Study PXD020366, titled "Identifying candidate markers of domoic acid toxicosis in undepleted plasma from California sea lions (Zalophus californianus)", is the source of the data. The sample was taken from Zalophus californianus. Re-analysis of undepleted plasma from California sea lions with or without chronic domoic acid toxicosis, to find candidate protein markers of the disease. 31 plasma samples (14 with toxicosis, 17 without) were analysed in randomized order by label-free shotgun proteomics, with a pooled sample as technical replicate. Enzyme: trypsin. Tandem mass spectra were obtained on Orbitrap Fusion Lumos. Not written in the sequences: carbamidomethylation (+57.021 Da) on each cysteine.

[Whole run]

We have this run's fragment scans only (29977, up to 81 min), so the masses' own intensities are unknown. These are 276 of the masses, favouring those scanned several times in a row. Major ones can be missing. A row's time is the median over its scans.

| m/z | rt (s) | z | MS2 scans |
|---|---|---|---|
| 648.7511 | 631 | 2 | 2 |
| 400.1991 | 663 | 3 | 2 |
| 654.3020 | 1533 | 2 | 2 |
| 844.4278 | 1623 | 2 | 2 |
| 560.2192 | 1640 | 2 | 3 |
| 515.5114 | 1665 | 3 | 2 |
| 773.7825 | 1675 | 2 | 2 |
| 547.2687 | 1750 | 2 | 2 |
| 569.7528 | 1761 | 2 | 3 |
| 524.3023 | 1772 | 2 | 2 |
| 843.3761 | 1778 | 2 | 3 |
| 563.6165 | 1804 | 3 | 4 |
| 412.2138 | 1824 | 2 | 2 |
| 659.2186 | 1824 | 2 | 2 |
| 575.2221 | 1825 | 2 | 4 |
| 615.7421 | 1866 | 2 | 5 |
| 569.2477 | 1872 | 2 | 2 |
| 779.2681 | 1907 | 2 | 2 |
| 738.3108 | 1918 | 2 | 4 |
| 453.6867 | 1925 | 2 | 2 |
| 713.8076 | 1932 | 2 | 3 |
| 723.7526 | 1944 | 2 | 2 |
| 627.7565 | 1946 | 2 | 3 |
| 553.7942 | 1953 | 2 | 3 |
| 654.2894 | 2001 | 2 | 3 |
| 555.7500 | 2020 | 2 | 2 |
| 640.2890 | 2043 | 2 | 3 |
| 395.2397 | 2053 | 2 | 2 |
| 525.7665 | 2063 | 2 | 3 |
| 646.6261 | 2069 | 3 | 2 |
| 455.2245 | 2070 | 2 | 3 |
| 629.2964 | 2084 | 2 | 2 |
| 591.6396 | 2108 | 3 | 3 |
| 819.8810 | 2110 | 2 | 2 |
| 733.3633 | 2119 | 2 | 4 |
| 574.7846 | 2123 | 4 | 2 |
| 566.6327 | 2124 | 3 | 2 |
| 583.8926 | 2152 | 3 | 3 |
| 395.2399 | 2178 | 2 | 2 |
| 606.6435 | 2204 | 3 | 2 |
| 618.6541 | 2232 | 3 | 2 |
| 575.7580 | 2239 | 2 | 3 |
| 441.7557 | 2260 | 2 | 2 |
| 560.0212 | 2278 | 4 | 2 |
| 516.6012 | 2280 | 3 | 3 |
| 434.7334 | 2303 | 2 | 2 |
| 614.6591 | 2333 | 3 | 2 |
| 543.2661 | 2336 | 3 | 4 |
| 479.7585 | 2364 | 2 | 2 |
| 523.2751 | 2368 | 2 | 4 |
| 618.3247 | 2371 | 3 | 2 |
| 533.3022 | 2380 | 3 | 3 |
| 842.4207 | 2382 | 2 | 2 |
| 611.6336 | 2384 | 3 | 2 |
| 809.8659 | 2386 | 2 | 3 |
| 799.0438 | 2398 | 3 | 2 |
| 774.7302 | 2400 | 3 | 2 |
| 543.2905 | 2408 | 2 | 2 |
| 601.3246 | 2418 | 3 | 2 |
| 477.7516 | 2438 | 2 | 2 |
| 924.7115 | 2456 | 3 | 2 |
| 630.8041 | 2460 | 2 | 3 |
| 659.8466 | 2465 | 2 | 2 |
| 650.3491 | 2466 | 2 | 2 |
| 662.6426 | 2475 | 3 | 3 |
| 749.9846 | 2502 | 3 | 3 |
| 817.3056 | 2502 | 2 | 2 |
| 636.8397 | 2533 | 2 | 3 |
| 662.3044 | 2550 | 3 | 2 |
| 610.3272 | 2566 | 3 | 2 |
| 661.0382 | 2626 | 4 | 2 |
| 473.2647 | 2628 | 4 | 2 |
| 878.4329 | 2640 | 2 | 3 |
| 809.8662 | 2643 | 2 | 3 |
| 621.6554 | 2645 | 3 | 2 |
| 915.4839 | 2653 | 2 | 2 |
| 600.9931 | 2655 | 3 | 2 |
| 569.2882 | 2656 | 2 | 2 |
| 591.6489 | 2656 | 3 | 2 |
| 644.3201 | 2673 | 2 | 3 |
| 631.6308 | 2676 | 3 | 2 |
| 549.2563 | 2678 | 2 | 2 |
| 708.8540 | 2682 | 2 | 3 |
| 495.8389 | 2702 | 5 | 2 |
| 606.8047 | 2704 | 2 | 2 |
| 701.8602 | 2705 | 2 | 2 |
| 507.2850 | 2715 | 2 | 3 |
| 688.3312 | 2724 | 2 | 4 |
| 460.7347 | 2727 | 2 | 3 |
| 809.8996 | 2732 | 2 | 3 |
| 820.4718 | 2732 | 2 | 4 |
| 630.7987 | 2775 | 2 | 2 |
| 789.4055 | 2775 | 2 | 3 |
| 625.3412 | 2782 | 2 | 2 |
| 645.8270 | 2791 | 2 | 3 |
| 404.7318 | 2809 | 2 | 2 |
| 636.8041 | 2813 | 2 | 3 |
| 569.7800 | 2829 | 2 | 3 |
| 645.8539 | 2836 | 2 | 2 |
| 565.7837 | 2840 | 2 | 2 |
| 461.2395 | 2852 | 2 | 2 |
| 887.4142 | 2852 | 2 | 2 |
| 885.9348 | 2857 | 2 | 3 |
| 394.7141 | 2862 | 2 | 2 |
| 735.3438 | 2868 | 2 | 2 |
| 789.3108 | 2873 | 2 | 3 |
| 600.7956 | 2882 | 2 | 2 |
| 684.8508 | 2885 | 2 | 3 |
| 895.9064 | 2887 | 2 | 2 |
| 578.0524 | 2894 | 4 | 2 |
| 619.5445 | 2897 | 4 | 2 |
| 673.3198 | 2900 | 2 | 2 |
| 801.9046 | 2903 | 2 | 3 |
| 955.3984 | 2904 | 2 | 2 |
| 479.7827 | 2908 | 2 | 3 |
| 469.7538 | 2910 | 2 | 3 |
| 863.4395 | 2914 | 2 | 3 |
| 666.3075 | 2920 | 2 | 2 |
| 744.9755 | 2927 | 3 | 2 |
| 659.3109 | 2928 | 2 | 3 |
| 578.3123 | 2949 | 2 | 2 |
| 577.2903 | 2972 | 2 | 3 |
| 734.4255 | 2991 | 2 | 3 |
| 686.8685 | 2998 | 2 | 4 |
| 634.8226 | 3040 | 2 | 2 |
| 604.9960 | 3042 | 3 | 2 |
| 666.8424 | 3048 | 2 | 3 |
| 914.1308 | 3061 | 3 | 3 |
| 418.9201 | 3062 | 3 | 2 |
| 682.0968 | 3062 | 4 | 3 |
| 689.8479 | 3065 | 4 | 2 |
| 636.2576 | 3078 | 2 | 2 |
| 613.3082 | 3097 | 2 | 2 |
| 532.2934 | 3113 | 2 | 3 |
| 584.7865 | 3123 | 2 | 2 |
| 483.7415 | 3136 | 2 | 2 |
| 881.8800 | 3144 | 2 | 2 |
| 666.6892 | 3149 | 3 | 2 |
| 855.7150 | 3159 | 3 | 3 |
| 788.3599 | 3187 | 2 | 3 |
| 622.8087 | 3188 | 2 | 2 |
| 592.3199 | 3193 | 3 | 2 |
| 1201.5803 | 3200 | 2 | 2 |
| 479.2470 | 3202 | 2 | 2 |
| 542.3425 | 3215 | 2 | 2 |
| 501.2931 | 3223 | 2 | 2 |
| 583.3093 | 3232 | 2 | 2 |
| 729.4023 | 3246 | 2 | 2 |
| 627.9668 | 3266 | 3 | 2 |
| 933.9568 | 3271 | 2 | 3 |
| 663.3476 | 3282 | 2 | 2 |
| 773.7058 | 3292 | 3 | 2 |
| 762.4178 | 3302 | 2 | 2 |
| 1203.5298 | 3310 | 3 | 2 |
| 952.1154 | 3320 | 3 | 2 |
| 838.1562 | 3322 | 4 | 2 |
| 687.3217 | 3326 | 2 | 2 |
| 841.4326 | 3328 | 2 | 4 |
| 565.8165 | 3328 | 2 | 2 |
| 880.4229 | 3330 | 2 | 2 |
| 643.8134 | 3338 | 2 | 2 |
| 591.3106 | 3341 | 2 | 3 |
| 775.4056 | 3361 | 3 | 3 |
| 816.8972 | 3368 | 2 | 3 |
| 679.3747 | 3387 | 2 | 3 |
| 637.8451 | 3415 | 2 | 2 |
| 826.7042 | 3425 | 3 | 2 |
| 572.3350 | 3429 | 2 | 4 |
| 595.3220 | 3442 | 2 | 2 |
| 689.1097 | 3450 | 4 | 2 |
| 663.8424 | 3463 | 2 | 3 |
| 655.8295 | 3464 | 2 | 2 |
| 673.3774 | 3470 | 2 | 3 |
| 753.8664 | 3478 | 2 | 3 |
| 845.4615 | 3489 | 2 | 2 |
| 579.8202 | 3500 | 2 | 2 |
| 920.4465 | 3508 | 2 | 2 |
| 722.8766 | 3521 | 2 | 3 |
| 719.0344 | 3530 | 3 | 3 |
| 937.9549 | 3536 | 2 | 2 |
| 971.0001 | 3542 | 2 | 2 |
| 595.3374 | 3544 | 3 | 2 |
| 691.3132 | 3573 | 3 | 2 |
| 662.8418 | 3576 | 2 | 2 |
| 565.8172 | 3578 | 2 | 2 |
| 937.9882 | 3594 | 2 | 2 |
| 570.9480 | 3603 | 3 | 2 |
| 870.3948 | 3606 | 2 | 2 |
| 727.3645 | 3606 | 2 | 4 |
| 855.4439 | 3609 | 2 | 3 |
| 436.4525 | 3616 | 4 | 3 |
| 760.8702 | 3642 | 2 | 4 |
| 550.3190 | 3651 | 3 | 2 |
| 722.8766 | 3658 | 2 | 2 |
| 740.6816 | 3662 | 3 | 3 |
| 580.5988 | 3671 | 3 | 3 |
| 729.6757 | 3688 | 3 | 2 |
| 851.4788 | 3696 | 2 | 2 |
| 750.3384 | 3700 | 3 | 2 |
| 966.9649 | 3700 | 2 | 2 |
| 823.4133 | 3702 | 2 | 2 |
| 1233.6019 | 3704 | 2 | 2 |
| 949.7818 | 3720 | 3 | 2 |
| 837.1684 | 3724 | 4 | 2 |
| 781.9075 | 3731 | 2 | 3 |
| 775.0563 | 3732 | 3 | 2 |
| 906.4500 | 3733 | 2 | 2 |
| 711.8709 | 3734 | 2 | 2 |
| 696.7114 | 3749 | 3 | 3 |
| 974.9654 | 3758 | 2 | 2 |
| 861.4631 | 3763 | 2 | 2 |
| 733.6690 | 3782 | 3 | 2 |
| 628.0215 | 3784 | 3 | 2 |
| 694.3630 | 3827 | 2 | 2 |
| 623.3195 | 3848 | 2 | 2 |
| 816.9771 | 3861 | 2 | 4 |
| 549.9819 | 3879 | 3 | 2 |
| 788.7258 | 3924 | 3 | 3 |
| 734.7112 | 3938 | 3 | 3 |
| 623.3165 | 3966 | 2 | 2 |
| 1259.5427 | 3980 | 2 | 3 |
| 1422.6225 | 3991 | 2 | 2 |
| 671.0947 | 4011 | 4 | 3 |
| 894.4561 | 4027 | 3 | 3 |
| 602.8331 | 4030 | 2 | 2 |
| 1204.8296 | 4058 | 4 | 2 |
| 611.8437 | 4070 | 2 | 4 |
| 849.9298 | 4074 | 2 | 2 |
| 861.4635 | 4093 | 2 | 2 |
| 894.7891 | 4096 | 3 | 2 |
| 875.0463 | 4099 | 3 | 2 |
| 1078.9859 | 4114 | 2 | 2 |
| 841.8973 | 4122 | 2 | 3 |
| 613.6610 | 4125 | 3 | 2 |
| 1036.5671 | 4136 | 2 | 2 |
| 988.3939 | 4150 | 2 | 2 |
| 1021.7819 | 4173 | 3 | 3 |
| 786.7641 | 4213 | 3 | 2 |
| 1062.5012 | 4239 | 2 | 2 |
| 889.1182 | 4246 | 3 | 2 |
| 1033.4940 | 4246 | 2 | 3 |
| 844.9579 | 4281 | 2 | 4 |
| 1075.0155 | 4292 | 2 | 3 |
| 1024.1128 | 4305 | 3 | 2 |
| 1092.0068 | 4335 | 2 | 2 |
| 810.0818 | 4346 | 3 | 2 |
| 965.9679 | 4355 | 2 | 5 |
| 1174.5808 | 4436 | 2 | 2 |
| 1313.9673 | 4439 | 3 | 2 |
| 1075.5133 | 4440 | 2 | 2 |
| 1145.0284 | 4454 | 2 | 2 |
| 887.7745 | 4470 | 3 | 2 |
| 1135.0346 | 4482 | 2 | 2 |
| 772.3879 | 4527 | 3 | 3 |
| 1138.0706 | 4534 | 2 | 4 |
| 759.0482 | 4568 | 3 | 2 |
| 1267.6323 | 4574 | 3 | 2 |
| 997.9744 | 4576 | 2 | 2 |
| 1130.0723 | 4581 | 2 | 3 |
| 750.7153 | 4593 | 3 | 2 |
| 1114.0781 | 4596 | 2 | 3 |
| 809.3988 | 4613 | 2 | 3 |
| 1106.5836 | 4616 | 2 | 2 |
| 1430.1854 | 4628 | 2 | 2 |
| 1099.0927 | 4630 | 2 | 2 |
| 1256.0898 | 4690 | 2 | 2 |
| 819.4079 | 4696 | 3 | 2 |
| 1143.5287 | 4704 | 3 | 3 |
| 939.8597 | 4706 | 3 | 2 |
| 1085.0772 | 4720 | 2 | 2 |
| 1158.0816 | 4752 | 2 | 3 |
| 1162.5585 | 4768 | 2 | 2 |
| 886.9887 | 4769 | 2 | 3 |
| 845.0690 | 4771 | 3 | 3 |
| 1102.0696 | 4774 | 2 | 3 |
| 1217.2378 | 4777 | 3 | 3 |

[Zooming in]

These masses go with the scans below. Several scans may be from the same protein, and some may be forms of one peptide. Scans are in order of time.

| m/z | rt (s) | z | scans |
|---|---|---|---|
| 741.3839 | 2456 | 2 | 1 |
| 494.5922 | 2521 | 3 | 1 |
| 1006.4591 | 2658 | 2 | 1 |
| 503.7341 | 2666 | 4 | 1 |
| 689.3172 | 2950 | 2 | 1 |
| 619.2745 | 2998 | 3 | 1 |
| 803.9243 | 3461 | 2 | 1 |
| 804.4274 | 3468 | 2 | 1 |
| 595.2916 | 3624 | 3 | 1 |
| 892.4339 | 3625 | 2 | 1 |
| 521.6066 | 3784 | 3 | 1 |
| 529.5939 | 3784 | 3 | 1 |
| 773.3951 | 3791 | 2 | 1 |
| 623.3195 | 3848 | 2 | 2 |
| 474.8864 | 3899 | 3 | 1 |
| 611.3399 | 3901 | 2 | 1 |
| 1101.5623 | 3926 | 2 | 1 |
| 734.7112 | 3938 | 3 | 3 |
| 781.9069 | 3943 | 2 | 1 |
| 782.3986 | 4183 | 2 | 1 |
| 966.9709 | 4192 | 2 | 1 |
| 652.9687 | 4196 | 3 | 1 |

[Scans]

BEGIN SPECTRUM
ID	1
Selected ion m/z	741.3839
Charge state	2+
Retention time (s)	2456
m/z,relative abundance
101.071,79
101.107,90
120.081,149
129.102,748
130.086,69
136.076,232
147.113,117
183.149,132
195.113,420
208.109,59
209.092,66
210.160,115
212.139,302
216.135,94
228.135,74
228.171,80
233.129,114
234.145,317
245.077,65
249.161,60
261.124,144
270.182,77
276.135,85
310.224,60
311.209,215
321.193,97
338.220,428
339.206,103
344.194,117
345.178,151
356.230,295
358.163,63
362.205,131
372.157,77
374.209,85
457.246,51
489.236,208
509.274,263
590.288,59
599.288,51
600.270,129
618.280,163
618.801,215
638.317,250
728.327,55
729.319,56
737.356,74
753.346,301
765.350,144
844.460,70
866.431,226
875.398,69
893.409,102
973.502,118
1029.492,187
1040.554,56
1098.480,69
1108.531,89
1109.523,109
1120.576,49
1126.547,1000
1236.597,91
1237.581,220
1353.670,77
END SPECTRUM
Likeliest peptide: KVQPYLDEFQSK
Probability: 99%
Explained peaks: immonium Q at 101.071, a1 at 101.107, immonium F at 120.081, y1-H2O at 129.102, y1-NH3 at 130.086, immonium Y at 136.076, y1 at 147.113, b2-H2O at 210.160, y2-H2O at 216.135, internal VQ at 228.135, b2 at 228.171, internal PY-CO at 233.129, y2 at 234.145, internal DE at 245.077, internal PY at 261.124, internal FQ at 276.135, b3-H2O at 338.220, b3-NH3 at 339.206, y3-H2O at 344.194, y3-NH3 at 345.178, b3 at 356.230, internal LDE at 358.163, y3 at 362.205, internal PYL at 374.209, internal PYLD at 489.236, y4 at 509.274, internal PYLDE at 618.280, y10-H2O^2+ at 618.801, y5 at 638.317, y6 at 753.346, internal PYLDEF at 765.350, b7 at 844.460, y7 at 866.431, b8 at 973.502, y8 at 1029.492, y9-H2O at 1108.531, y9-NH3 at 1109.523, b9 at 1120.576, y9 at 1126.547, y10-H2O at 1236.597, y10-NH3 at 1237.581, y11 at 1353.670

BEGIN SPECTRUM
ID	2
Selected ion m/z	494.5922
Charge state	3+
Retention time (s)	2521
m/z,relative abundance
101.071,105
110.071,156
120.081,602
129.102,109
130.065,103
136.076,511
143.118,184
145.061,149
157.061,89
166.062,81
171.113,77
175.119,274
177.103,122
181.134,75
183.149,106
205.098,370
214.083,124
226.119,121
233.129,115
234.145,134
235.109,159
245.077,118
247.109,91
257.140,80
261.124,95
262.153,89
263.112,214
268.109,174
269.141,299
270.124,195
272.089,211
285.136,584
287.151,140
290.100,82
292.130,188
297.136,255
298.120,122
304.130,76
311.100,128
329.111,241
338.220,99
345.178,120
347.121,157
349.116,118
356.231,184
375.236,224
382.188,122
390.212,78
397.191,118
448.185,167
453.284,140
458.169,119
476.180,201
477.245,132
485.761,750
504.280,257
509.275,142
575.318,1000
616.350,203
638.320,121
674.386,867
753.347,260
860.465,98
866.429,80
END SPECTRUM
The same neutral mass as scan 1, in a different charge state. Shared peaks include scan 1's b3, y2, y4, y5, y6 and y7.
Likeliest peptide: KVQPYLDEFQSK
Probability: 99%
Explained peaks: immonium Q at 101.071, immonium F at 120.081, y1-H2O at 129.102, immonium Y at 136.076, y2 at 234.145, b3-H2O at 338.220, y3-NH3 at 345.178, b3 at 356.231, b4 at 453.284, y4 at 509.275, b5 at 616.350, y5 at 638.320, y6 at 753.347, y7 at 866.429

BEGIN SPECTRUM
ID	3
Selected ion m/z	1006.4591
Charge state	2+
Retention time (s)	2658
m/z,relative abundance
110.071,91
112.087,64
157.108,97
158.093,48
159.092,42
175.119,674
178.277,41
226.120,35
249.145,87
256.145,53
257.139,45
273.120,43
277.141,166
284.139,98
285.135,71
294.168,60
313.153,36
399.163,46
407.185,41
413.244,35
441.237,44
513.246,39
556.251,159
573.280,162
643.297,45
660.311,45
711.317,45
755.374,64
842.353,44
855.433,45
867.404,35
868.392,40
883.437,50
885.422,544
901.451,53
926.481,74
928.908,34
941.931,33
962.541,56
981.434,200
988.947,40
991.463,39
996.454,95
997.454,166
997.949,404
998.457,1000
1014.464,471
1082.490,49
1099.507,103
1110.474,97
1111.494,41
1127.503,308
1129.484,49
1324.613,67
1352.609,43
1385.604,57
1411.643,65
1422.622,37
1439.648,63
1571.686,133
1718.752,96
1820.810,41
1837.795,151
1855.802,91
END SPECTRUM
Likeliest peptide: RHFWQQDEPQSPWDR
Probability: 99%
Explained peaks: immonium H at 110.071, immonium R-NH3 at 112.087, y1-H2O at 157.108, y1-NH3 at 158.093, immonium W at 159.092, y1 at 175.119, internal PQ at 226.120, internal PW-CO at 256.145, internal HF-CO at 257.139, y2-NH3 at 273.120, b2-NH3 at 277.141, internal PW at 284.139, internal HF at 285.135, b2 at 294.168, internal PQS at 313.153, internal PWD at 399.163, a3 at 413.244, b3 at 441.237, y4-NH3 at 556.251, y4 at 573.280, y5 at 660.311, b11-H2O^2+ at 711.317, b5 at 755.374, a6 at 855.433, y7-H2O at 867.404, y7-NH3 at 868.392, b6 at 883.437, y7 at 885.422, b7-NH3 at 981.434, y8-H2O at 996.454, parent-H2O^2+ at 997.454, parent-NH3^2+ at 997.949, b7 at 998.457, y8 at 1014.464, a8 at 1099.507, b8-NH3 at 1110.474, y9-H2O at 1111.494, b8 at 1127.503, y9 at 1129.484, a10 at 1324.613, b10 at 1352.609, y11 at 1385.604, a11 at 1411.643, b11-NH3 at 1422.622, b11 at 1439.648, y12 at 1571.686, y13 at 1718.752, b14 at 1837.795, y14 at 1855.802

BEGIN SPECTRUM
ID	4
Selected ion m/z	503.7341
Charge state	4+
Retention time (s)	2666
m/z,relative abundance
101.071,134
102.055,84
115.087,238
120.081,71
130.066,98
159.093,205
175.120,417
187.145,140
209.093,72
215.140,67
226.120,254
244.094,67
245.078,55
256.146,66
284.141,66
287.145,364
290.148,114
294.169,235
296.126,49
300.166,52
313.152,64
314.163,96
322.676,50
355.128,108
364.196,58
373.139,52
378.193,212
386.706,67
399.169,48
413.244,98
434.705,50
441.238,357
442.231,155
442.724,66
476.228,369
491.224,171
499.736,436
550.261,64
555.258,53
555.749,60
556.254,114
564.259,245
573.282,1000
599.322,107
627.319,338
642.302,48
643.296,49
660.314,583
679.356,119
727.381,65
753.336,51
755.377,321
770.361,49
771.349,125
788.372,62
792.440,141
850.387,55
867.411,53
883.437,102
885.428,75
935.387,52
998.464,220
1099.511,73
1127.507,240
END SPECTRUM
The same neutral mass as scan 3, at another charge and at about the same time. The peaks in common include scan 3's b5, b6, b7, b8, y1, y4, y5 and y7.
Likeliest peptide: RHFWQQDEPQSPWDR
Probability: 99%
Explained peaks: immonium Q at 101.071, immonium E at 102.055, immonium F at 120.081, immonium W at 159.093, y1 at 175.120, internal PQ at 226.120, internal QD at 244.094, internal DE at 245.078, internal PW-CO at 256.146, internal PW at 284.141, y4^2+ at 287.145, y2 at 290.148, b2 at 294.169, internal PQS at 313.152, b4^2+ at 314.163, internal QDE-H2O at 355.128, internal QDE at 373.139, b5^2+ at 378.193, internal PWD at 399.169, a3 at 413.244, y7-NH3^2+ at 434.705, b3 at 441.238, y3 at 476.228, b7-NH3^2+ at 491.224, b7^2+ at 499.736, b8-H2O^2+ at 555.258, b8-NH3^2+ at 555.749, y4-NH3 at 556.254, b8^2+ at 564.259, y4 at 573.282, a4 at 599.322, b4 at 627.319, y5-H2O at 642.302, y5 at 660.314, a5 at 727.381, b5 at 755.377, y6-H2O at 770.361, y6-NH3 at 771.349, y6 at 788.372, y7-H2O at 867.411, b6 at 883.437, y7 at 885.428, b7 at 998.464, a8 at 1099.511, b8 at 1127.507

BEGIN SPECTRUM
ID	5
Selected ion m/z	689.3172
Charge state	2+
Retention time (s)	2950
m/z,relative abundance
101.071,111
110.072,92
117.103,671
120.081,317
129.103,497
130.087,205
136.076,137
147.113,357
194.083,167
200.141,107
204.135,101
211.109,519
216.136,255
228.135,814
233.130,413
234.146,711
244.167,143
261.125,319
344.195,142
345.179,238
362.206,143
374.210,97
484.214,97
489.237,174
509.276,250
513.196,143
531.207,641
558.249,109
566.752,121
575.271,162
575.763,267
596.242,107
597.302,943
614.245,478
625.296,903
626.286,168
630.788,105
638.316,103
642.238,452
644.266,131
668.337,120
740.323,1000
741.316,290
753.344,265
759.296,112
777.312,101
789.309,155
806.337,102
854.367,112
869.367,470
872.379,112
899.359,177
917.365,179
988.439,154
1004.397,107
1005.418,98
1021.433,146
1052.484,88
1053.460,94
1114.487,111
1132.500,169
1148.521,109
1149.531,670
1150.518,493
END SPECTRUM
Compared with scan 1, the neutral mass is about 104.13 Da lighter. Shared peaks include that scan's y1, y2, y3, y4 and y5. Shifted by that mass: that scan's b7 to 740.323 (b6 here), b8 to 869.367 (b7 here).
Likeliest peptide: VQPYLDEFQSK and an aluminium ion in place of three protons (+23.958 Da), position not fixed by the fragments
Probability: 90%
Explained peaks: immonium Q at 101.071, immonium F at 120.081, y1-H2O at 129.103, y1-NH3 at 130.087, immonium Y at 136.076, y1 at 147.113, a2 at 200.141, b2-NH3 at 211.109, y2-H2O at 216.136, b2 at 228.135, internal PY-CO at 233.130, y2 at 234.146, internal PY at 261.125, y3-H2O at 344.195, y3-NH3 at 345.179, y3 at 362.206, internal PYL at 374.210, y4 at 509.276, internal PYLD(al) at 513.196, y9-H2O^2+ at 566.752, y9^2+ at 575.763, y10-H2O^2+ at 630.788, y5 at 638.316, internal PYLD(al)E at 642.238, b6 at 740.323, y6-H2O at 759.296, y6 at 777.312, internal PYLD(al)EF at 789.309, b7 at 869.367, y7-H2O at 872.379, y8 at 1053.460, y9-H2O at 1132.500, y9 at 1150.518

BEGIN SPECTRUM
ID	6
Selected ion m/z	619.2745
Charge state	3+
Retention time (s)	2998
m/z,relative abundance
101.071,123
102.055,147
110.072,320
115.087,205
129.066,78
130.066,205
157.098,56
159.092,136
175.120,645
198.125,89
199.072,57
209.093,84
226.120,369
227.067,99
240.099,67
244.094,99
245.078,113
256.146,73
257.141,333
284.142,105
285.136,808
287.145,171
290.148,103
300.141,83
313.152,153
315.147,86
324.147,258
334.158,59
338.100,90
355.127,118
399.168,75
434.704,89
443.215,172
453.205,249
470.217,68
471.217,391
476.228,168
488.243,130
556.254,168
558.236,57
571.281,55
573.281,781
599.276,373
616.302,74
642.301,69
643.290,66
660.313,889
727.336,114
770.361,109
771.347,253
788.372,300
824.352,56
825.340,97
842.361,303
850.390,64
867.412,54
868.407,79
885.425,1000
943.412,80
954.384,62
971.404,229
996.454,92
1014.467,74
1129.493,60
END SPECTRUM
Relative to scan 3, this peptide measures about 156.10 Da lighter. The peaks in common include that scan's y1, y4, y5, y7, y8 and y9. Shifted by that mass: that scan's b3 to 285.136 (b2 here), b5 to 599.276 (b4 here), b6 to 727.336 (b5 here), b7 to 842.361 (b6 here), b8 to 971.404 (b7 here).
Likeliest peptide: HFWQQDEPQSPWDR
Probability: 99%
Explained peaks: immonium Q at 101.071, immonium E at 102.055, immonium H at 110.072, immonium W at 159.092, y1 at 175.120, internal PQ-CO at 198.125, internal PQ at 226.120, internal DE-H2O at 227.067, internal QD at 244.094, internal DE at 245.078, internal PW-CO at 256.146, a2 at 257.141, internal PW at 284.142, b2 at 285.136, y4^2+ at 287.145, y2 at 290.148, b4^2+ at 300.141, internal PQS at 313.152, internal WQ at 315.147, internal FW at 334.158, internal PWD at 399.168, y7-NH3^2+ at 434.704, y7^2+ at 443.215, b3-H2O at 453.205, b3 at 471.217, y3 at 476.228, y4-NH3 at 556.254, internal WQQD at 558.236, a4 at 571.281, y4 at 573.281, b4 at 599.276, y5-H2O at 642.301, y5-NH3 at 643.290, y5 at 660.313, b5 at 727.336, y6-H2O at 770.361, y6-NH3 at 771.347, y6 at 788.372, b6-H2O at 824.352, b6-NH3 at 825.340, b6 at 842.361, y7-H2O at 867.412, y7-NH3 at 868.407, y7 at 885.425, a7 at 943.412, b7-NH3 at 954.384, b7 at 971.404, y8-H2O at 996.454, y8 at 1014.467, y9 at 1129.493

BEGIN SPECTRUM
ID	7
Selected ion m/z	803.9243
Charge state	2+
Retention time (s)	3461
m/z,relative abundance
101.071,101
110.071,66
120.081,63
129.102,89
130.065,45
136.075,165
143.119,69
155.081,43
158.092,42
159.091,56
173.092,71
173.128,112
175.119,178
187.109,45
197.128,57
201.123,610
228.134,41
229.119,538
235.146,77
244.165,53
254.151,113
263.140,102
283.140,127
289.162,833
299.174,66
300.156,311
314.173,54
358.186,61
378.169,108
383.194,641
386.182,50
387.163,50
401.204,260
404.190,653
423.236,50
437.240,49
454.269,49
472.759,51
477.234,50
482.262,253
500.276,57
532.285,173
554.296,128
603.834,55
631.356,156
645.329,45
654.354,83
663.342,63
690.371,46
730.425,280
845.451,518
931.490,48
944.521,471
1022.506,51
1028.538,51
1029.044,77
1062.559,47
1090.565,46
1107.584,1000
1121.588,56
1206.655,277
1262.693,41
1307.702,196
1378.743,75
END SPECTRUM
Likeliest peptide: DLATVYVDVVKDGGR
Probability: 99%
Explained peaks: immonium Y at 136.075, internal AT-H2O at 155.081, y1-NH3 at 158.092, internal AT at 173.092, y1 at 175.119, a2 at 201.123, b2 at 229.119, internal VY-CO at 235.146, internal VY at 263.140, y3 at 289.162, b3 at 300.156, internal VDV at 314.173, internal YVD at 378.169, b4-H2O at 383.194, y4-H2O at 386.182, y4-NH3 at 387.163, b4 at 401.204, y4 at 404.190, y9^2+ at 472.759, internal VYVD at 477.234, b5-H2O at 482.262, b5 at 500.276, y5 at 532.285, y10^2+ at 554.296, y11^2+ at 603.834, y6 at 631.356, b6-H2O at 645.329, y12^2+ at 654.354, b6 at 663.342, y7 at 730.425, y8 at 845.451, y9 at 944.521, y10-NH3 at 1090.565, y10 at 1107.584, y11 at 1206.655, y12 at 1307.702, y13 at 1378.743

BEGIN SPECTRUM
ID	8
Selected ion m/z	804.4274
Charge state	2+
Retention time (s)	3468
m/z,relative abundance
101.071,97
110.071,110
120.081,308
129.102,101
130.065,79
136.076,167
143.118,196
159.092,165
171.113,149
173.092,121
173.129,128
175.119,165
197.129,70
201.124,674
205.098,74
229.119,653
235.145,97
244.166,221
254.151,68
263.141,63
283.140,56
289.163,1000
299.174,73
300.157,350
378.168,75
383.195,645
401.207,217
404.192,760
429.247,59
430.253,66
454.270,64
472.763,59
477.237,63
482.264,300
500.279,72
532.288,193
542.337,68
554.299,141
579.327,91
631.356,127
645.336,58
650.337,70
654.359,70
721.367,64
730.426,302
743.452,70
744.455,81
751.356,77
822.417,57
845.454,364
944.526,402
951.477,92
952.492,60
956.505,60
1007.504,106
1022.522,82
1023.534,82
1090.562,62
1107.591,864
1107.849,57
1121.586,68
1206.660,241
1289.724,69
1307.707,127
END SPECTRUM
Likeliest peptide: DLATVYVDVVKDGGR picked at isotope +1
Probability: 99%
Explained peaks: immonium Y at 136.076, internal AT at 173.092, y1 at 175.119, a2 at 201.124, b2 at 229.119, internal VY-CO at 235.145, internal VY at 263.141, y3 at 289.163, b3 at 300.157, internal YVD at 378.168, b4-H2O at 383.195, b4 at 401.207, y4 at 404.192, y9^2+ at 472.763, internal VYVD at 477.237, b5-H2O at 482.264, b5 at 500.279, y5 at 532.288, y10^2+ at 554.299, y6 at 631.356, b6-H2O at 645.336, y12^2+ at 654.359, y7 at 730.426, y8 at 845.454, y9 at 944.526, y10-NH3 at 1090.562, y10 at 1107.591, y11 at 1206.660, y12 at 1307.707

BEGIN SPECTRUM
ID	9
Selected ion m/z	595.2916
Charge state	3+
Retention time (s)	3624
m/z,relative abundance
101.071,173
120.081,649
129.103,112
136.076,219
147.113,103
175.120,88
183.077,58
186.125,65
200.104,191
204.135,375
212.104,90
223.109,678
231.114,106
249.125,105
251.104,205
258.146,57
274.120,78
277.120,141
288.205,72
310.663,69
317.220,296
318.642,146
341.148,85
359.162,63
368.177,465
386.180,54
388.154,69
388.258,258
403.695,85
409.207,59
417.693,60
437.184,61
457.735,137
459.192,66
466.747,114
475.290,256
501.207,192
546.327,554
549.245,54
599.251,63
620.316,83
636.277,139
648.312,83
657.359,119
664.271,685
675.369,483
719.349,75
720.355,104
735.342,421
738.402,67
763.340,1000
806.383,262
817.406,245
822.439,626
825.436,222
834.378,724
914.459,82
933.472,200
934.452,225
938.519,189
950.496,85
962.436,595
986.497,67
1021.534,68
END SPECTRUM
Likeliest peptide: DGGRDYVAQFEASALGK
Probability: 99%
Explained peaks: immonium Q at 101.071, immonium F at 120.081, y1-H2O at 129.103, immonium Y at 136.076, y1 at 147.113, y2-H2O at 186.125, internal AQ at 200.104, y2 at 204.135, internal FE-CO at 249.125, b5^2+ at 251.104, internal FE at 277.120, y3 at 317.220, b4 at 386.180, y4 at 388.258, b8^2+ at 417.693, y9-H2O^2+ at 466.747, y5 at 475.290, b5 at 501.207, y6 at 546.327, a6 at 636.277, y7-H2O at 657.359, b6 at 664.271, y7 at 675.369, a7 at 735.342, b7 at 763.340, a8 at 806.383, y8 at 822.439, b8 at 834.378, y9-NH3 at 933.472, y9 at 950.496, b9 at 962.436, y10 at 1021.534

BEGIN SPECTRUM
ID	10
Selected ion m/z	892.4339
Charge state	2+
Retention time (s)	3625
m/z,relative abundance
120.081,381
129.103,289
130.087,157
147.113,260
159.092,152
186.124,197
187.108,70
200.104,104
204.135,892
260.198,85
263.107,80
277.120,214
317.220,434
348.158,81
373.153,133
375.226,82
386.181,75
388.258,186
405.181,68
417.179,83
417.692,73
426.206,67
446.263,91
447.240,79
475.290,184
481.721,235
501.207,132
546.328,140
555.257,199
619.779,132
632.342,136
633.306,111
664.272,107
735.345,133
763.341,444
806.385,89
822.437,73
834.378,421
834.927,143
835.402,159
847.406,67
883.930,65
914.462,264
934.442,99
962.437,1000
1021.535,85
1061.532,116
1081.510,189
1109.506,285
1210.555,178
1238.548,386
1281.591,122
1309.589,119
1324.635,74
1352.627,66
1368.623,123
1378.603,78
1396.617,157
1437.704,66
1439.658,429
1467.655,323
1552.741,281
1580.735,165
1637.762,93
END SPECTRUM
Same neutral mass as scan 9, in a different charge state and at about the same time. Recurring here: that scan's y1, y2, y3, y4, y5, y6, y8 and y10.
Likeliest peptide: DGGRDYVAQFEASALGK
Probability: 99%
Explained peaks: immonium F at 120.081, y1-H2O at 129.103, y1-NH3 at 130.087, y1 at 147.113, y2-H2O at 186.124, y2-NH3 at 187.108, internal AQ at 200.104, y2 at 204.135, internal FE at 277.120, y3 at 317.220, internal FEA at 348.158, b4 at 386.181, y4 at 388.258, internal QFE at 405.181, b8^2+ at 417.692, y5 at 475.290, b9^2+ at 481.721, b5 at 501.207, y6 at 546.328, b10^2+ at 555.257, b11^2+ at 619.779, b6 at 664.272, a7 at 735.345, b7 at 763.341, a8 at 806.385, y8 at 822.437, b8 at 834.378, y16^2+ at 834.927, parent-NH3^2+ at 883.930, a9 at 934.442, b9 at 962.437, y10 at 1021.535, a10 at 1081.510, b10 at 1109.506, a11 at 1210.555, b11 at 1238.548, a12 at 1281.591, b12 at 1309.589, a13 at 1368.623, b13-H2O at 1378.603, b13 at 1396.617, a14 at 1439.658, b14 at 1467.655, a15 at 1552.741, b15 at 1580.735, b16 at 1637.762

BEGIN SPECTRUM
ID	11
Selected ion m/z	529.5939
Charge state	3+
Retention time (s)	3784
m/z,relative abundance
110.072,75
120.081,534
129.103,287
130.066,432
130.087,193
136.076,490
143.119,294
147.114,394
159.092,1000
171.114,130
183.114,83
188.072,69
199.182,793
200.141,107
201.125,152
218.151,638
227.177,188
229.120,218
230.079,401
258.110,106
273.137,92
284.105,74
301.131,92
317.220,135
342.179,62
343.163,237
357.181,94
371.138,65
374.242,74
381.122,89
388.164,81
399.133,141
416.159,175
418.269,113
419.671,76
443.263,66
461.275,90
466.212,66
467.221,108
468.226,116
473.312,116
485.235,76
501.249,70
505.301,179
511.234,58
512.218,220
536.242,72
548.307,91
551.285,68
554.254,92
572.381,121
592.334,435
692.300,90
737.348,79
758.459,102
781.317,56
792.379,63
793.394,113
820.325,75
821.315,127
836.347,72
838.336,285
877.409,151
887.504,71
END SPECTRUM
Likeliest peptide: LLDNWDTLSSTVAK with an aluminium ion in place of three protons (+23.958 Da); the site is not settled
Probability: 90%
Explained peaks: y1-H2O at 129.103, y1-NH3 at 130.087, y1 at 147.114, immonium W at 159.092, a2 at 199.182, y2-H2O at 200.141, y2-NH3 at 201.125, y2 at 218.151, b2 at 227.177, y3 at 317.220, internal NWD at 416.159, y4 at 418.269, y5 at 505.301, y6 at 592.334, y13^2+ at 737.348, b6 at 781.317

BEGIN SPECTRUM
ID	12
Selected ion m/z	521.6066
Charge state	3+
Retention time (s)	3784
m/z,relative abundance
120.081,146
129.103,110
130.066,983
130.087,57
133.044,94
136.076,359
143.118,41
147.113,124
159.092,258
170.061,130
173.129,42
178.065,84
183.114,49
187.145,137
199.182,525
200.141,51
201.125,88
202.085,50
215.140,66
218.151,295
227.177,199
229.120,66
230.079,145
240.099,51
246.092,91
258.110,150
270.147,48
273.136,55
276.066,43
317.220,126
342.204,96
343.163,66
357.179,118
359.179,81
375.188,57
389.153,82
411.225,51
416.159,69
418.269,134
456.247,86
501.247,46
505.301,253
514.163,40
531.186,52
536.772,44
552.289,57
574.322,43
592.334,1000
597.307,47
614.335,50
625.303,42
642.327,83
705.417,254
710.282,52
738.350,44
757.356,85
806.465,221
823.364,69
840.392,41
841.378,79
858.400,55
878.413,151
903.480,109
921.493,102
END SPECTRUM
Against scan 11, the neutral mass is about 23.96 Da lighter. Recurring here: that scan's b2, y1, y2, y3, y4, y5 and y6. Shifted by that mass: that scan's b6 to 757.356.
Likeliest peptide: LLDNWDTLSSTVAK
Probability: 99%
Explained peaks: y1-H2O at 129.103, y1-NH3 at 130.087, y1 at 147.113, immonium W at 159.092, internal TL-CO at 187.145, a2 at 199.182, y2-H2O at 200.141, y2-NH3 at 201.125, internal DN-CO at 202.085, internal TL at 215.140, y2 at 218.151, b2 at 227.177, internal LD at 229.120, internal DN at 230.079, y3 at 317.220, b3 at 342.204, internal LDN at 343.163, internal SSTV at 375.188, internal DNW at 416.159, y4 at 418.269, b4 at 456.247, y5 at 505.301, internal DNWD at 531.186, y6-H2O at 574.322, y6 at 592.334, a5 at 614.335, b5-NH3 at 625.303, b5 at 642.327, y7 at 705.417, b6 at 757.356, y8 at 806.465, b7-H2O at 840.392, b7-NH3 at 841.378, b7 at 858.400, y9-H2O at 903.480, y9 at 921.493

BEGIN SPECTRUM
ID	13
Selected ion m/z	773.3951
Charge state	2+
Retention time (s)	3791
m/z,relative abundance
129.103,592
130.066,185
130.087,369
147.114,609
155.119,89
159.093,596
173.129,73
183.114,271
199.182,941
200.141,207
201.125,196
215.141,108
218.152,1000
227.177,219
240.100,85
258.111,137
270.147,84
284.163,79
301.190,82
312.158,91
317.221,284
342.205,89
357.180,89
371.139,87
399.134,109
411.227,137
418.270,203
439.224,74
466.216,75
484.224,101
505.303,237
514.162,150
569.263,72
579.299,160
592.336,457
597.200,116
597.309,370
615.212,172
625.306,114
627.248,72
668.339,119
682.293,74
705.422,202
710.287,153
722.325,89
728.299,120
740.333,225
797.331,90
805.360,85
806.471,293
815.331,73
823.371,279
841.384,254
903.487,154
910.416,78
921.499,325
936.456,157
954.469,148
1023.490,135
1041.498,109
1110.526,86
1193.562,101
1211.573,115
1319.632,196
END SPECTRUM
Against scan 12, this peptide measures about 17.02 Da lighter. The peaks in common include that scan's y2, y3, y4, y5, y6, y7, y8 and y9. Moved by the same mass: scan 12's b4 to 439.224, b5 to 625.306, b6 to 740.333, b7 to 841.384.
Likeliest peptide: LLDN(-nh3)WDTLSSTVAK
Probability: 75%
Explained peaks: y1-H2O at 129.103, y1-NH3 at 130.087, y1 at 147.114, immonium W at 159.093, a2 at 199.182, y2-H2O at 200.141, y2-NH3 at 201.125, internal TL at 215.141, y2 at 218.152, b2 at 227.177, y3 at 317.221, b3 at 342.205, internal DN(-nh3)W at 399.134, a4 at 411.227, y4 at 418.270, b4 at 439.224, y5 at 505.303, internal DN(-nh3)WD at 514.162, y6 at 592.336, a5 at 597.309, b5 at 625.306, y7 at 705.422, b6-H2O at 722.325, b6 at 740.333, y8 at 806.471, b7-H2O at 823.371, b7 at 841.384, y9-H2O at 903.487, y9 at 921.499, b8-H2O at 936.456, b8 at 954.469, b9-H2O at 1023.490, b9 at 1041.498, b10-H2O at 1110.526, b11-H2O at 1211.573, y12 at 1319.632

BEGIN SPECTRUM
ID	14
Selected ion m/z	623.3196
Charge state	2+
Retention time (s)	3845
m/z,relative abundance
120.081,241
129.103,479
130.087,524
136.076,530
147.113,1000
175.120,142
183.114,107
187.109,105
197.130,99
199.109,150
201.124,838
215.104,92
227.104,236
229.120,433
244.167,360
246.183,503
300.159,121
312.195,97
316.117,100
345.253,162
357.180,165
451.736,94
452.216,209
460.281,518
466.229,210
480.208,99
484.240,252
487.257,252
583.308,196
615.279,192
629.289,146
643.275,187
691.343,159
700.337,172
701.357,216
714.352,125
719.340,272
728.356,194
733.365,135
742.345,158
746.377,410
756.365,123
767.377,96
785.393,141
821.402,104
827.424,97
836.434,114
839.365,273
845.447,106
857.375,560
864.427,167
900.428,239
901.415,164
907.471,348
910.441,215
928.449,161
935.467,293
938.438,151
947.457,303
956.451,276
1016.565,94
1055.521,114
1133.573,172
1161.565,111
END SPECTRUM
Compared with scan 7, the neutral mass is about 361.21 Da lighter. Recurring here: that scan's b2 and b3. Moved by the same mass: scan 7's y8 to 484.240 (y4 here), y9 to 583.308 (y5 here), y10 to 746.377 (y6 here), y11 to 845.447 (y7 here).
Likeliest peptide: DLATVYVDVVK plus an aluminium ion in place of three protons (+23.958 Da), site not determined
Probability: 90%
Explained peaks: y1-H2O at 129.103, y1-NH3 at 130.087, immonium Y at 136.076, y1 at 147.113, a2 at 201.124, b2 at 229.120, y2 at 246.183, b3 at 300.159, y3 at 345.253, y4-H2O at 466.229, y4 at 484.240, y5 at 583.308, y6-H2O at 728.356, y6 at 746.377, y7-H2O at 827.424, y7 at 845.447

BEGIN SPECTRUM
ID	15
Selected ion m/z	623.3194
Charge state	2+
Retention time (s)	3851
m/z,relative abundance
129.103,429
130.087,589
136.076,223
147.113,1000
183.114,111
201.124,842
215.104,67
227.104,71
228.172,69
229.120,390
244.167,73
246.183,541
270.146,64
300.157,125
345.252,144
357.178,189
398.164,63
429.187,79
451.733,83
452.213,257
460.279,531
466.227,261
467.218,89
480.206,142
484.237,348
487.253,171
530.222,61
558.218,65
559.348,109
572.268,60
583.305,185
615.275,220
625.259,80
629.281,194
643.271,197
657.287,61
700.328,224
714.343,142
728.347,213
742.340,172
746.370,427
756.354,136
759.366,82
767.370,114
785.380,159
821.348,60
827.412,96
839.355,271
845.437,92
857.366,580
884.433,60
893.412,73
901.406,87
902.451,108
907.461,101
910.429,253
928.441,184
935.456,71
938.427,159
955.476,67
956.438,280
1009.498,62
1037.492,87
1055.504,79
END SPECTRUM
Same precursor as scan 14 and at about the same time. Shared peaks include scan 14's b3, y1, y2, y3, y4, y5, y6 and y7.
Likeliest peptide: DLATVYVDVVK with an aluminium ion in place of three protons (+23.958 Da); the site is not settled
Probability: 90%
Explained peaks: y1-H2O at 129.103, y1-NH3 at 130.087, immonium Y at 136.076, y1 at 147.113, a2 at 201.124, y2-H2O at 228.172, b2 at 229.120, y2 at 246.183, b3 at 300.157, y3 at 345.252, y4-H2O at 466.227, y4 at 484.237, y5 at 583.305, y6 at 746.370, y7 at 845.437

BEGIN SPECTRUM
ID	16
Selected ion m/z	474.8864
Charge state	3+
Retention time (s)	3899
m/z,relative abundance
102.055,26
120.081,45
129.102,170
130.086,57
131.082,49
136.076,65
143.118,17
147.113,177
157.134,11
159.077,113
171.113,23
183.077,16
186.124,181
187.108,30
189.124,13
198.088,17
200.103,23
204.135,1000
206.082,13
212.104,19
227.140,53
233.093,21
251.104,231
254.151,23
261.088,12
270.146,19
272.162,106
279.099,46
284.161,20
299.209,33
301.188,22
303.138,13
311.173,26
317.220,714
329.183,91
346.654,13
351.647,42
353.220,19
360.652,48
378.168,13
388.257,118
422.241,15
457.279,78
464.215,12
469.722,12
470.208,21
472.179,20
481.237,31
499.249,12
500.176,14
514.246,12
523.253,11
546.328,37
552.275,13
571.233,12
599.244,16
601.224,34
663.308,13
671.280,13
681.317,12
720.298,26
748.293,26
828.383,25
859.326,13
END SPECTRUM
Likeliest peptide: none found

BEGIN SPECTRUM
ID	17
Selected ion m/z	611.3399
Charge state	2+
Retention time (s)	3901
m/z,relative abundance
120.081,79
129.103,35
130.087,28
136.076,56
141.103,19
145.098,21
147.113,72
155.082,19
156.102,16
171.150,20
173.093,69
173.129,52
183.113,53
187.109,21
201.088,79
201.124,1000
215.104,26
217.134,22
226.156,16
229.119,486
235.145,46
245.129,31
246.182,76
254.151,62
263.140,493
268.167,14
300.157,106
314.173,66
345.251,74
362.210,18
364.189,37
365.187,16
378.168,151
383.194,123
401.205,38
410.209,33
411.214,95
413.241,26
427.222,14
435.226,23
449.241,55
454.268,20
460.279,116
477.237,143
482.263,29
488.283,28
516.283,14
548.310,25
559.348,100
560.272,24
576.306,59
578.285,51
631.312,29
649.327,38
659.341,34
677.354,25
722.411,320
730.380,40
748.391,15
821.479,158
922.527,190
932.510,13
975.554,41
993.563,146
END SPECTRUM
Relative to scan 15, this peptide measures about 23.96 Da lighter. Shared peaks include that scan's b2, b3, y1, y2 and y3. Shifted by that mass: that scan's y4 to 460.279, y5 to 559.348, y6 to 722.411, y7 to 821.479.
Likeliest peptide: DLATVYVDVVK
Probability: 99%
Explained peaks: y1-H2O at 129.103, y1-NH3 at 130.087, immonium Y at 136.076, internal AT-CO at 145.098, y1 at 147.113, internal AT-H2O at 155.082, internal AT at 173.093, internal VD-CO at 187.109, a2 at 201.124, internal VD at 215.104, b2 at 229.119, internal VY-CO at 235.145, y2 at 246.182, internal VY at 263.140, b3 at 300.157, internal VDV at 314.173, y3 at 345.251, internal VYV at 362.210, internal TVY at 364.189, internal YVD at 378.168, b4-H2O at 383.194, b4 at 401.205, internal VDVV at 413.241, internal ATVY at 435.226, y4 at 460.279, internal VYVD at 477.237, b5-H2O at 482.263, y9-H2O^2+ at 488.283, y5 at 559.348, y6 at 722.411, y7 at 821.479, y8 at 922.527, y9-H2O at 975.554, y9 at 993.563

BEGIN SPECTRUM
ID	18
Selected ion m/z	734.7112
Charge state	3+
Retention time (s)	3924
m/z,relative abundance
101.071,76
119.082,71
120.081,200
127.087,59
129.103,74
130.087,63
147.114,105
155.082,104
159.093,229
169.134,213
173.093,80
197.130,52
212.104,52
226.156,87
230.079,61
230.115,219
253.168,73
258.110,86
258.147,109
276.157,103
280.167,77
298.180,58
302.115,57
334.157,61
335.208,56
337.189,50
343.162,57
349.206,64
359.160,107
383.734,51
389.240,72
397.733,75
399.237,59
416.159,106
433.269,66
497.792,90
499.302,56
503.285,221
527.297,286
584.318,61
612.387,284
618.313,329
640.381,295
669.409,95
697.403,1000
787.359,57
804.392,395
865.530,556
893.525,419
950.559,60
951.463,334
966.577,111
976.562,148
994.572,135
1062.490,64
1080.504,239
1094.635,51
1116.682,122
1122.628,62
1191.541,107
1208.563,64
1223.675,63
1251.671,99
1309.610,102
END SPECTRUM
Likeliest peptide: LREQIGPVTQEFWDNLEK
Probability: 99%
Explained peaks: immonium Q at 101.071, immonium F at 120.081, b2-NH3^2+ at 127.087, y1-H2O at 129.103, y1-NH3 at 130.087, y1 at 147.114, internal GP at 155.082, immonium W at 159.093, internal PV-CO at 169.134, internal PV at 197.130, internal TQ-H2O at 212.104, internal DN at 230.079, internal TQ at 230.115, b2-NH3 at 253.168, internal EQ at 258.110, y2-H2O at 258.147, y2 at 276.157, internal PVT-H2O at 280.167, internal PVT at 298.180, internal WD at 302.115, internal FW at 334.157, internal DNL at 343.162, b6^2+ at 349.206, internal TQE at 359.160, y3 at 389.240, b7^2+ at 397.733, b3 at 399.237, internal WDN at 416.159, b9^2+ at 497.792, a4 at 499.302, y4 at 503.285, b4 at 527.297, a5 at 612.387, y5 at 618.313, b5 at 640.381, a6 at 669.409, b6 at 697.403, y6-NH3 at 787.359, y6 at 804.392, a8 at 865.530, b8 at 893.525, y7 at 951.463, a9 at 966.577, b9-H2O at 976.562, b9 at 994.572, y8-H2O at 1062.490, y8 at 1080.504, a10 at 1094.635, b10 at 1122.628, y9-NH3 at 1191.541, y9 at 1208.563, a11 at 1223.675, b11 at 1251.671, y10 at 1309.610

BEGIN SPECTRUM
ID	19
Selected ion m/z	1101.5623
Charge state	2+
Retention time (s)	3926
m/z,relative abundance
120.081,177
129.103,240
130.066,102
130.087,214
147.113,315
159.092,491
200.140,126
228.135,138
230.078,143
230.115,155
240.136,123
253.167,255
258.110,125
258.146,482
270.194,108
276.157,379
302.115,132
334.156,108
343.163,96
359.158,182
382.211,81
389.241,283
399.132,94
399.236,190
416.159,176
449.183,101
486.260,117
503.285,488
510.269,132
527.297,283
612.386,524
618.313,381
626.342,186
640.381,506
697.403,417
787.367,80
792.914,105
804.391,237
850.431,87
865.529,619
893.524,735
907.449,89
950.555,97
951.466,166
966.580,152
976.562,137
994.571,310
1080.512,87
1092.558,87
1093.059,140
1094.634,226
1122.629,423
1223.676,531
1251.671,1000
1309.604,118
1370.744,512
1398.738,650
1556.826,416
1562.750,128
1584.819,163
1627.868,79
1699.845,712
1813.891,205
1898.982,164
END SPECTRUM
Same neutral mass as scan 18, at another charge and at about the same time. The peaks in common include that scan's y2, y3, y4, y5, y6, y7, y8 and y10.
Likeliest peptide: LREQIGPVTQEFWDNLEK
Probability: 99%
Explained peaks: immonium F at 120.081, y1-H2O at 129.103, y1-NH3 at 130.087, y1 at 147.113, immonium W at 159.092, internal NL-CO at 200.140, internal NL at 228.135, internal DN at 230.078, internal TQ at 230.115, b2-NH3 at 253.167, internal EQ at 258.110, y2-H2O at 258.146, b2 at 270.194, y2 at 276.157, internal WD at 302.115, internal FW at 334.156, internal DNL at 343.163, internal TQE at 359.158, b3-NH3 at 382.211, y3 at 389.241, b3 at 399.236, internal WDN at 416.159, internal FWD at 449.183, y4-NH3 at 486.260, y4 at 503.285, b4-NH3 at 510.269, b4 at 527.297, a5 at 612.386, y5 at 618.313, b11^2+ at 626.342, b5 at 640.381, b6 at 697.403, y6-NH3 at 787.367, b13^2+ at 792.914, y6 at 804.391, b14^2+ at 850.431, a8 at 865.529, b8 at 893.524, b15^2+ at 907.449, y7 at 951.466, a9 at 966.580, b9-H2O at 976.562, b9 at 994.571, y8 at 1080.512, parent-H2O^2+ at 1092.558, parent-NH3^2+ at 1093.059, a10 at 1094.634, b10 at 1122.629, a11 at 1223.676, b11 at 1251.671, y10 at 1309.604, a12 at 1370.744, b12 at 1398.738, a13 at 1556.826, y13 at 1562.750, b13 at 1584.819, b14 at 1699.845, b15 at 1813.891

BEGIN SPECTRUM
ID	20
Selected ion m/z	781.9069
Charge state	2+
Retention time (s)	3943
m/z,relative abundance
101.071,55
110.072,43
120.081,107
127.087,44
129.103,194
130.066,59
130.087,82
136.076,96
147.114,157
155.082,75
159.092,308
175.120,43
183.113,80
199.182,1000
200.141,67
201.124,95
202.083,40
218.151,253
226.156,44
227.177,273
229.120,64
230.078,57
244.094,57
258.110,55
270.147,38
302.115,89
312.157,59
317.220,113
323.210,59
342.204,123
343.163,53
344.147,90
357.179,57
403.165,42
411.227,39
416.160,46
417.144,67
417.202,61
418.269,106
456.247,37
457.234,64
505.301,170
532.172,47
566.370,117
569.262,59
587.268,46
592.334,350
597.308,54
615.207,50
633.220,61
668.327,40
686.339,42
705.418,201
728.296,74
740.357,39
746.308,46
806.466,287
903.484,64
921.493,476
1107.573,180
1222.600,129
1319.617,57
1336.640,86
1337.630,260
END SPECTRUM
The same neutral mass as scan 12, in a different charge state, but 3 min later. Recurring here: that scan's y2, y3, y4, y5, y6, y7, y8 and y9.
Likeliest peptide: LLDNWDTLSSTVAK
Probability: 99%
Explained peaks: y1-H2O at 129.103, y1-NH3 at 130.087, y1 at 147.114, immonium W at 159.092, a2 at 199.182, y2-H2O at 200.141, y2-NH3 at 201.124, internal DN-CO at 202.083, y2 at 218.151, b2 at 227.177, internal LD at 229.120, internal DN at 230.078, internal WD at 302.115, y3 at 317.220, b3 at 342.204, internal LDN at 343.163, internal WDT at 403.165, internal DNW at 416.160, internal DTLS at 417.202, y4 at 418.269, b4 at 456.247, y5 at 505.301, y6 at 592.334, y7 at 705.418, y8 at 806.466, y9-H2O at 903.484, y9 at 921.493, y10 at 1107.573, y12-NH3 at 1319.617, y12 at 1336.640

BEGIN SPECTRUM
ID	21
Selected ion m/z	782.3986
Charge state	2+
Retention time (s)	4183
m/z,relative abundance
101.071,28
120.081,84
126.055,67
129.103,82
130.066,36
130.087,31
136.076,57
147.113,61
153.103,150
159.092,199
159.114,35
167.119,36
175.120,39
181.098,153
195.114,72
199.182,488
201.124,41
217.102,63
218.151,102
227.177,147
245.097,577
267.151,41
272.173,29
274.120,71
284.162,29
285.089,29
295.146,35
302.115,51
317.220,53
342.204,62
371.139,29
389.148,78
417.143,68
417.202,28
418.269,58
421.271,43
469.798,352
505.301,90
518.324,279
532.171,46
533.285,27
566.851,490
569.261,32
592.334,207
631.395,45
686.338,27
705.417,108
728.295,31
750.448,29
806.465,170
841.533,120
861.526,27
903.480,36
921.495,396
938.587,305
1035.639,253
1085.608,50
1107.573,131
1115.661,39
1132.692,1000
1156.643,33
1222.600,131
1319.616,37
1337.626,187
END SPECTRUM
Against scan 20, this peptide measures about 0.98 Da heavier. The peaks in common include scan 20's y3, y4, y5, y6, y7, y8, y9 and y10. Moved by the same mass: scan 20's y12 to 1337.626.
Likeliest peptide: LLDN(deam)WDTLSSTVAK
Probability: 99%
Explained peaks: y1-H2O at 129.103, y1-NH3 at 130.087, y1 at 147.113, immonium W at 159.092, a2 at 199.182, y2-NH3 at 201.124, y2 at 218.151, b2 at 227.177, y3 at 317.220, b3 at 342.204, internal DN(deam)W at 417.143, internal DTLS at 417.202, y4 at 418.269, y5 at 505.301, internal DN(deam)WD at 532.171, y6 at 592.334, y7 at 705.417, y8 at 806.465, y9-H2O at 903.480, y9 at 921.495, y10 at 1107.573, y11 at 1222.600, y12-H2O at 1319.616, y12 at 1337.626

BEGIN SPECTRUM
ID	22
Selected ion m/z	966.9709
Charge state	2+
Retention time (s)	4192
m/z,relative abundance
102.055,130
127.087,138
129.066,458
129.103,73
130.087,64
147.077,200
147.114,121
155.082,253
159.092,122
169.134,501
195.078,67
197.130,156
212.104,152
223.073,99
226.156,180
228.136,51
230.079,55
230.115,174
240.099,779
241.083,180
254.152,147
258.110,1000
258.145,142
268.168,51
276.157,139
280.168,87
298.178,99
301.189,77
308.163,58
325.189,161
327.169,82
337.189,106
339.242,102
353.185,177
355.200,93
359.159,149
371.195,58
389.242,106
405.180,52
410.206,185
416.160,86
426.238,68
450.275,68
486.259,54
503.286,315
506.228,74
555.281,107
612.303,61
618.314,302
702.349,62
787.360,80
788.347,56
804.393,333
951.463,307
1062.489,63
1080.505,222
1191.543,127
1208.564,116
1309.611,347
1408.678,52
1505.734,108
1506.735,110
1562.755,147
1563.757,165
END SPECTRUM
Relative to scan 19, the neutral mass is about 269.18 Da lighter. Recurring here: scan 19's y3, y4, y5, y6, y7, y8, y10 and y13. Moved by the same mass: scan 19's b4 to 258.110 (b2 here), b5 to 371.195 (b3 here).
Likeliest peptide: EQIGPVTQEFWDNLEK
Probability: 85%
Other possibilities: EQLGPVTQEFWDNLEK 15%
I/L variants: identical fragment masses.
Explained peaks (first sequence): a1 at 102.055, internal GP-CO at 127.087, y1-H2O at 129.103, y1-NH3 at 130.087, y1 at 147.114, internal GP at 155.082, immonium W at 159.092, internal PV-CO at 169.134, internal PV at 197.130, internal NL at 228.136, internal DN at 230.079, a2 at 230.115, b2-H2O at 240.099, b2-NH3 at 241.083, internal GPV at 254.152, b2 at 258.110, y2-H2O at 258.145, internal IGP at 268.168, y2 at 276.157, internal PVT-H2O at 280.168, internal PVT at 298.178, b3-H2O at 353.185, internal GPVT at 355.200, internal TQE at 359.159, b3 at 371.195, y3 at 389.242, internal QEF at 405.180, b4-H2O at 410.206, internal WDN at 416.160, internal PVTQ at 426.238, y4-NH3 at 486.259, y4 at 503.286, internal TQEF at 506.228, internal PVTQE at 555.281, y5 at 618.314, internal PVTQEF at 702.349, y6-NH3 at 787.360, y6 at 804.393, y7 at 951.463, y8-H2O at 1062.489, y8 at 1080.505, y9-NH3 at 1191.543, y9 at 1208.564, y10 at 1309.611, y11 at 1408.678, y12 at 1505.734, y12 iso1 at 1506.735, y13 at 1562.755, y13 iso1 at 1563.757

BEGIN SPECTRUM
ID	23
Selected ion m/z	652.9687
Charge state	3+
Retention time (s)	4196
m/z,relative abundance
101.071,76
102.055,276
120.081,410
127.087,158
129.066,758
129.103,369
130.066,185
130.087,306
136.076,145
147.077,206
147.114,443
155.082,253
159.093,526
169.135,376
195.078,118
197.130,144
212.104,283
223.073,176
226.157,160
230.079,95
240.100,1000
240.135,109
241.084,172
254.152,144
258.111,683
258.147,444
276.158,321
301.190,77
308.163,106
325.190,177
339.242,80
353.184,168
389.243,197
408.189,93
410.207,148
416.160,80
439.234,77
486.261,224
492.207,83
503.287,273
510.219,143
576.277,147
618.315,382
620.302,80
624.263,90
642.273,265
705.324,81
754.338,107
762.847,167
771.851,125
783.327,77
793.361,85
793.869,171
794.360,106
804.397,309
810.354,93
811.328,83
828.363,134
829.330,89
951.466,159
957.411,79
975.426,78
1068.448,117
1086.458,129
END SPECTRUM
Relative to scan 22, the neutral mass is about 23.96 Da heavier. The peaks in common include scan 22's b2, y1, y2, y3, y4, y5, y6 and y7.
Likeliest peptide: EQIGPVTQEFWDNLEK plus an aluminium ion in place of three protons (+23.958 Da), site not determined
Probability: 70%
Other possibilities: EQLGPVTQEFWDNLEK plus an aluminium ion in place of three protons (+23.958 Da), site not determined 20%
I/L variants: identical fragment masses.
Explained peaks (first sequence): immonium Q at 101.071, a1 at 102.055, immonium F at 120.081, internal GP-CO at 127.087, y1-H2O at 129.103, y1-NH3 at 130.087, y1 at 147.114, internal GP at 155.082, immonium W at 159.093, internal PV-CO at 169.135, internal PV at 197.130, internal DN at 230.079, b2-H2O at 240.100, b2-NH3 at 241.084, internal GPV at 254.152, b2 at 258.111, y2-H2O at 258.147, y2 at 276.158, b3-H2O at 353.184, y3 at 389.243, b4-H2O at 410.207, internal WDN at 416.160, y4-NH3 at 486.261, y4 at 503.287, y5 at 618.315, y13^2+ at 793.869, y6 at 804.397, y7 at 951.466, y8-H2O at 1086.458

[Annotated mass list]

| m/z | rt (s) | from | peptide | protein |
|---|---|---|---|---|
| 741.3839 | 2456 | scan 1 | KVQPYLDEFQSK | APOA1 |
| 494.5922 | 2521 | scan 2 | KVQPYLDEFQSK | APOA1 |
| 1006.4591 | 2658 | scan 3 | RHFWQQDEPQSPWDR | APOA1 |
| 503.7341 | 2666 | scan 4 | RHFWQQDEPQSPWDR | APOA1 |
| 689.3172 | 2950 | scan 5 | VQPYLDEFQSK and an aluminium ion in place of three protons (+23.958 Da), position not fixed by the fragments | APOA1 |
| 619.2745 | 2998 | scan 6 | HFWQQDEPQSPWDR | APOA1 |
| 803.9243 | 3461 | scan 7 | DLATVYVDVVKDGGR | APOA1 |
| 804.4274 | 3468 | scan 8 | DLATVYVDVVKDGGR picked at isotope +1 | APOA1 |
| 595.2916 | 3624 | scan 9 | DGGRDYVAQFEASALGK | APOA1 |
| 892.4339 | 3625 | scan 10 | DGGRDYVAQFEASALGK | APOA1 |
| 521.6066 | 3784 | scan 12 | LLDNWDTLSSTVAK | APOA1 |
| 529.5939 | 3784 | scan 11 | LLDNWDTLSSTVAK plus an aluminium ion in place of three protons (+23.958 Da), site not determined | APOA1 |
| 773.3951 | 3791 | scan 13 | LLDN(-nh3)WDTLSSTVAK (uncertain) | APOA1, if the peptide is right |
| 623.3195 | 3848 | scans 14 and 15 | DLATVYVDVVK and an aluminium ion in place of three protons (+23.958 Da), position not fixed by the fragments | APOA1 |
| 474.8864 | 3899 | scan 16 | not assigned | - |
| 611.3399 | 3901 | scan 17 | DLATVYVDVVK | APOA1 |
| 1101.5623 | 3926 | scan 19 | LREQIGPVTQEFWDNLEK | APOA1 |
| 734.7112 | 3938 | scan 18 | LREQIGPVTQEFWDNLEK | APOA1 |
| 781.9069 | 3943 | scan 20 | LLDNWDTLSSTVAK | APOA1 |
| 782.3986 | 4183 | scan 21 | LLDN(deam)WDTLSSTVAK | APOA1 |
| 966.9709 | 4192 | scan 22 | EQIGPVTQEFWDNLEK | APOA1 |
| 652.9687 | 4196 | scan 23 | EQIGPVTQEFWDNLEK plus an aluminium ion in place of three protons (+23.958 Da), site not determined (I or L uncertain) | APOA1 |

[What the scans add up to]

- Scans 1, 2, 3, 4, 5, 6, 7, 8, 9, 10, 11, 12, 14, 15, 17, 18, 19, 20, 21, 22 and 23: 10 peptides of Apolipoprotein A-I (APOA1, A0A6J2BWZ3). These scans cover residues 19-33, 36-63, 69-100 and 119-130 of its 266 residues. Scan 13 may belong here too.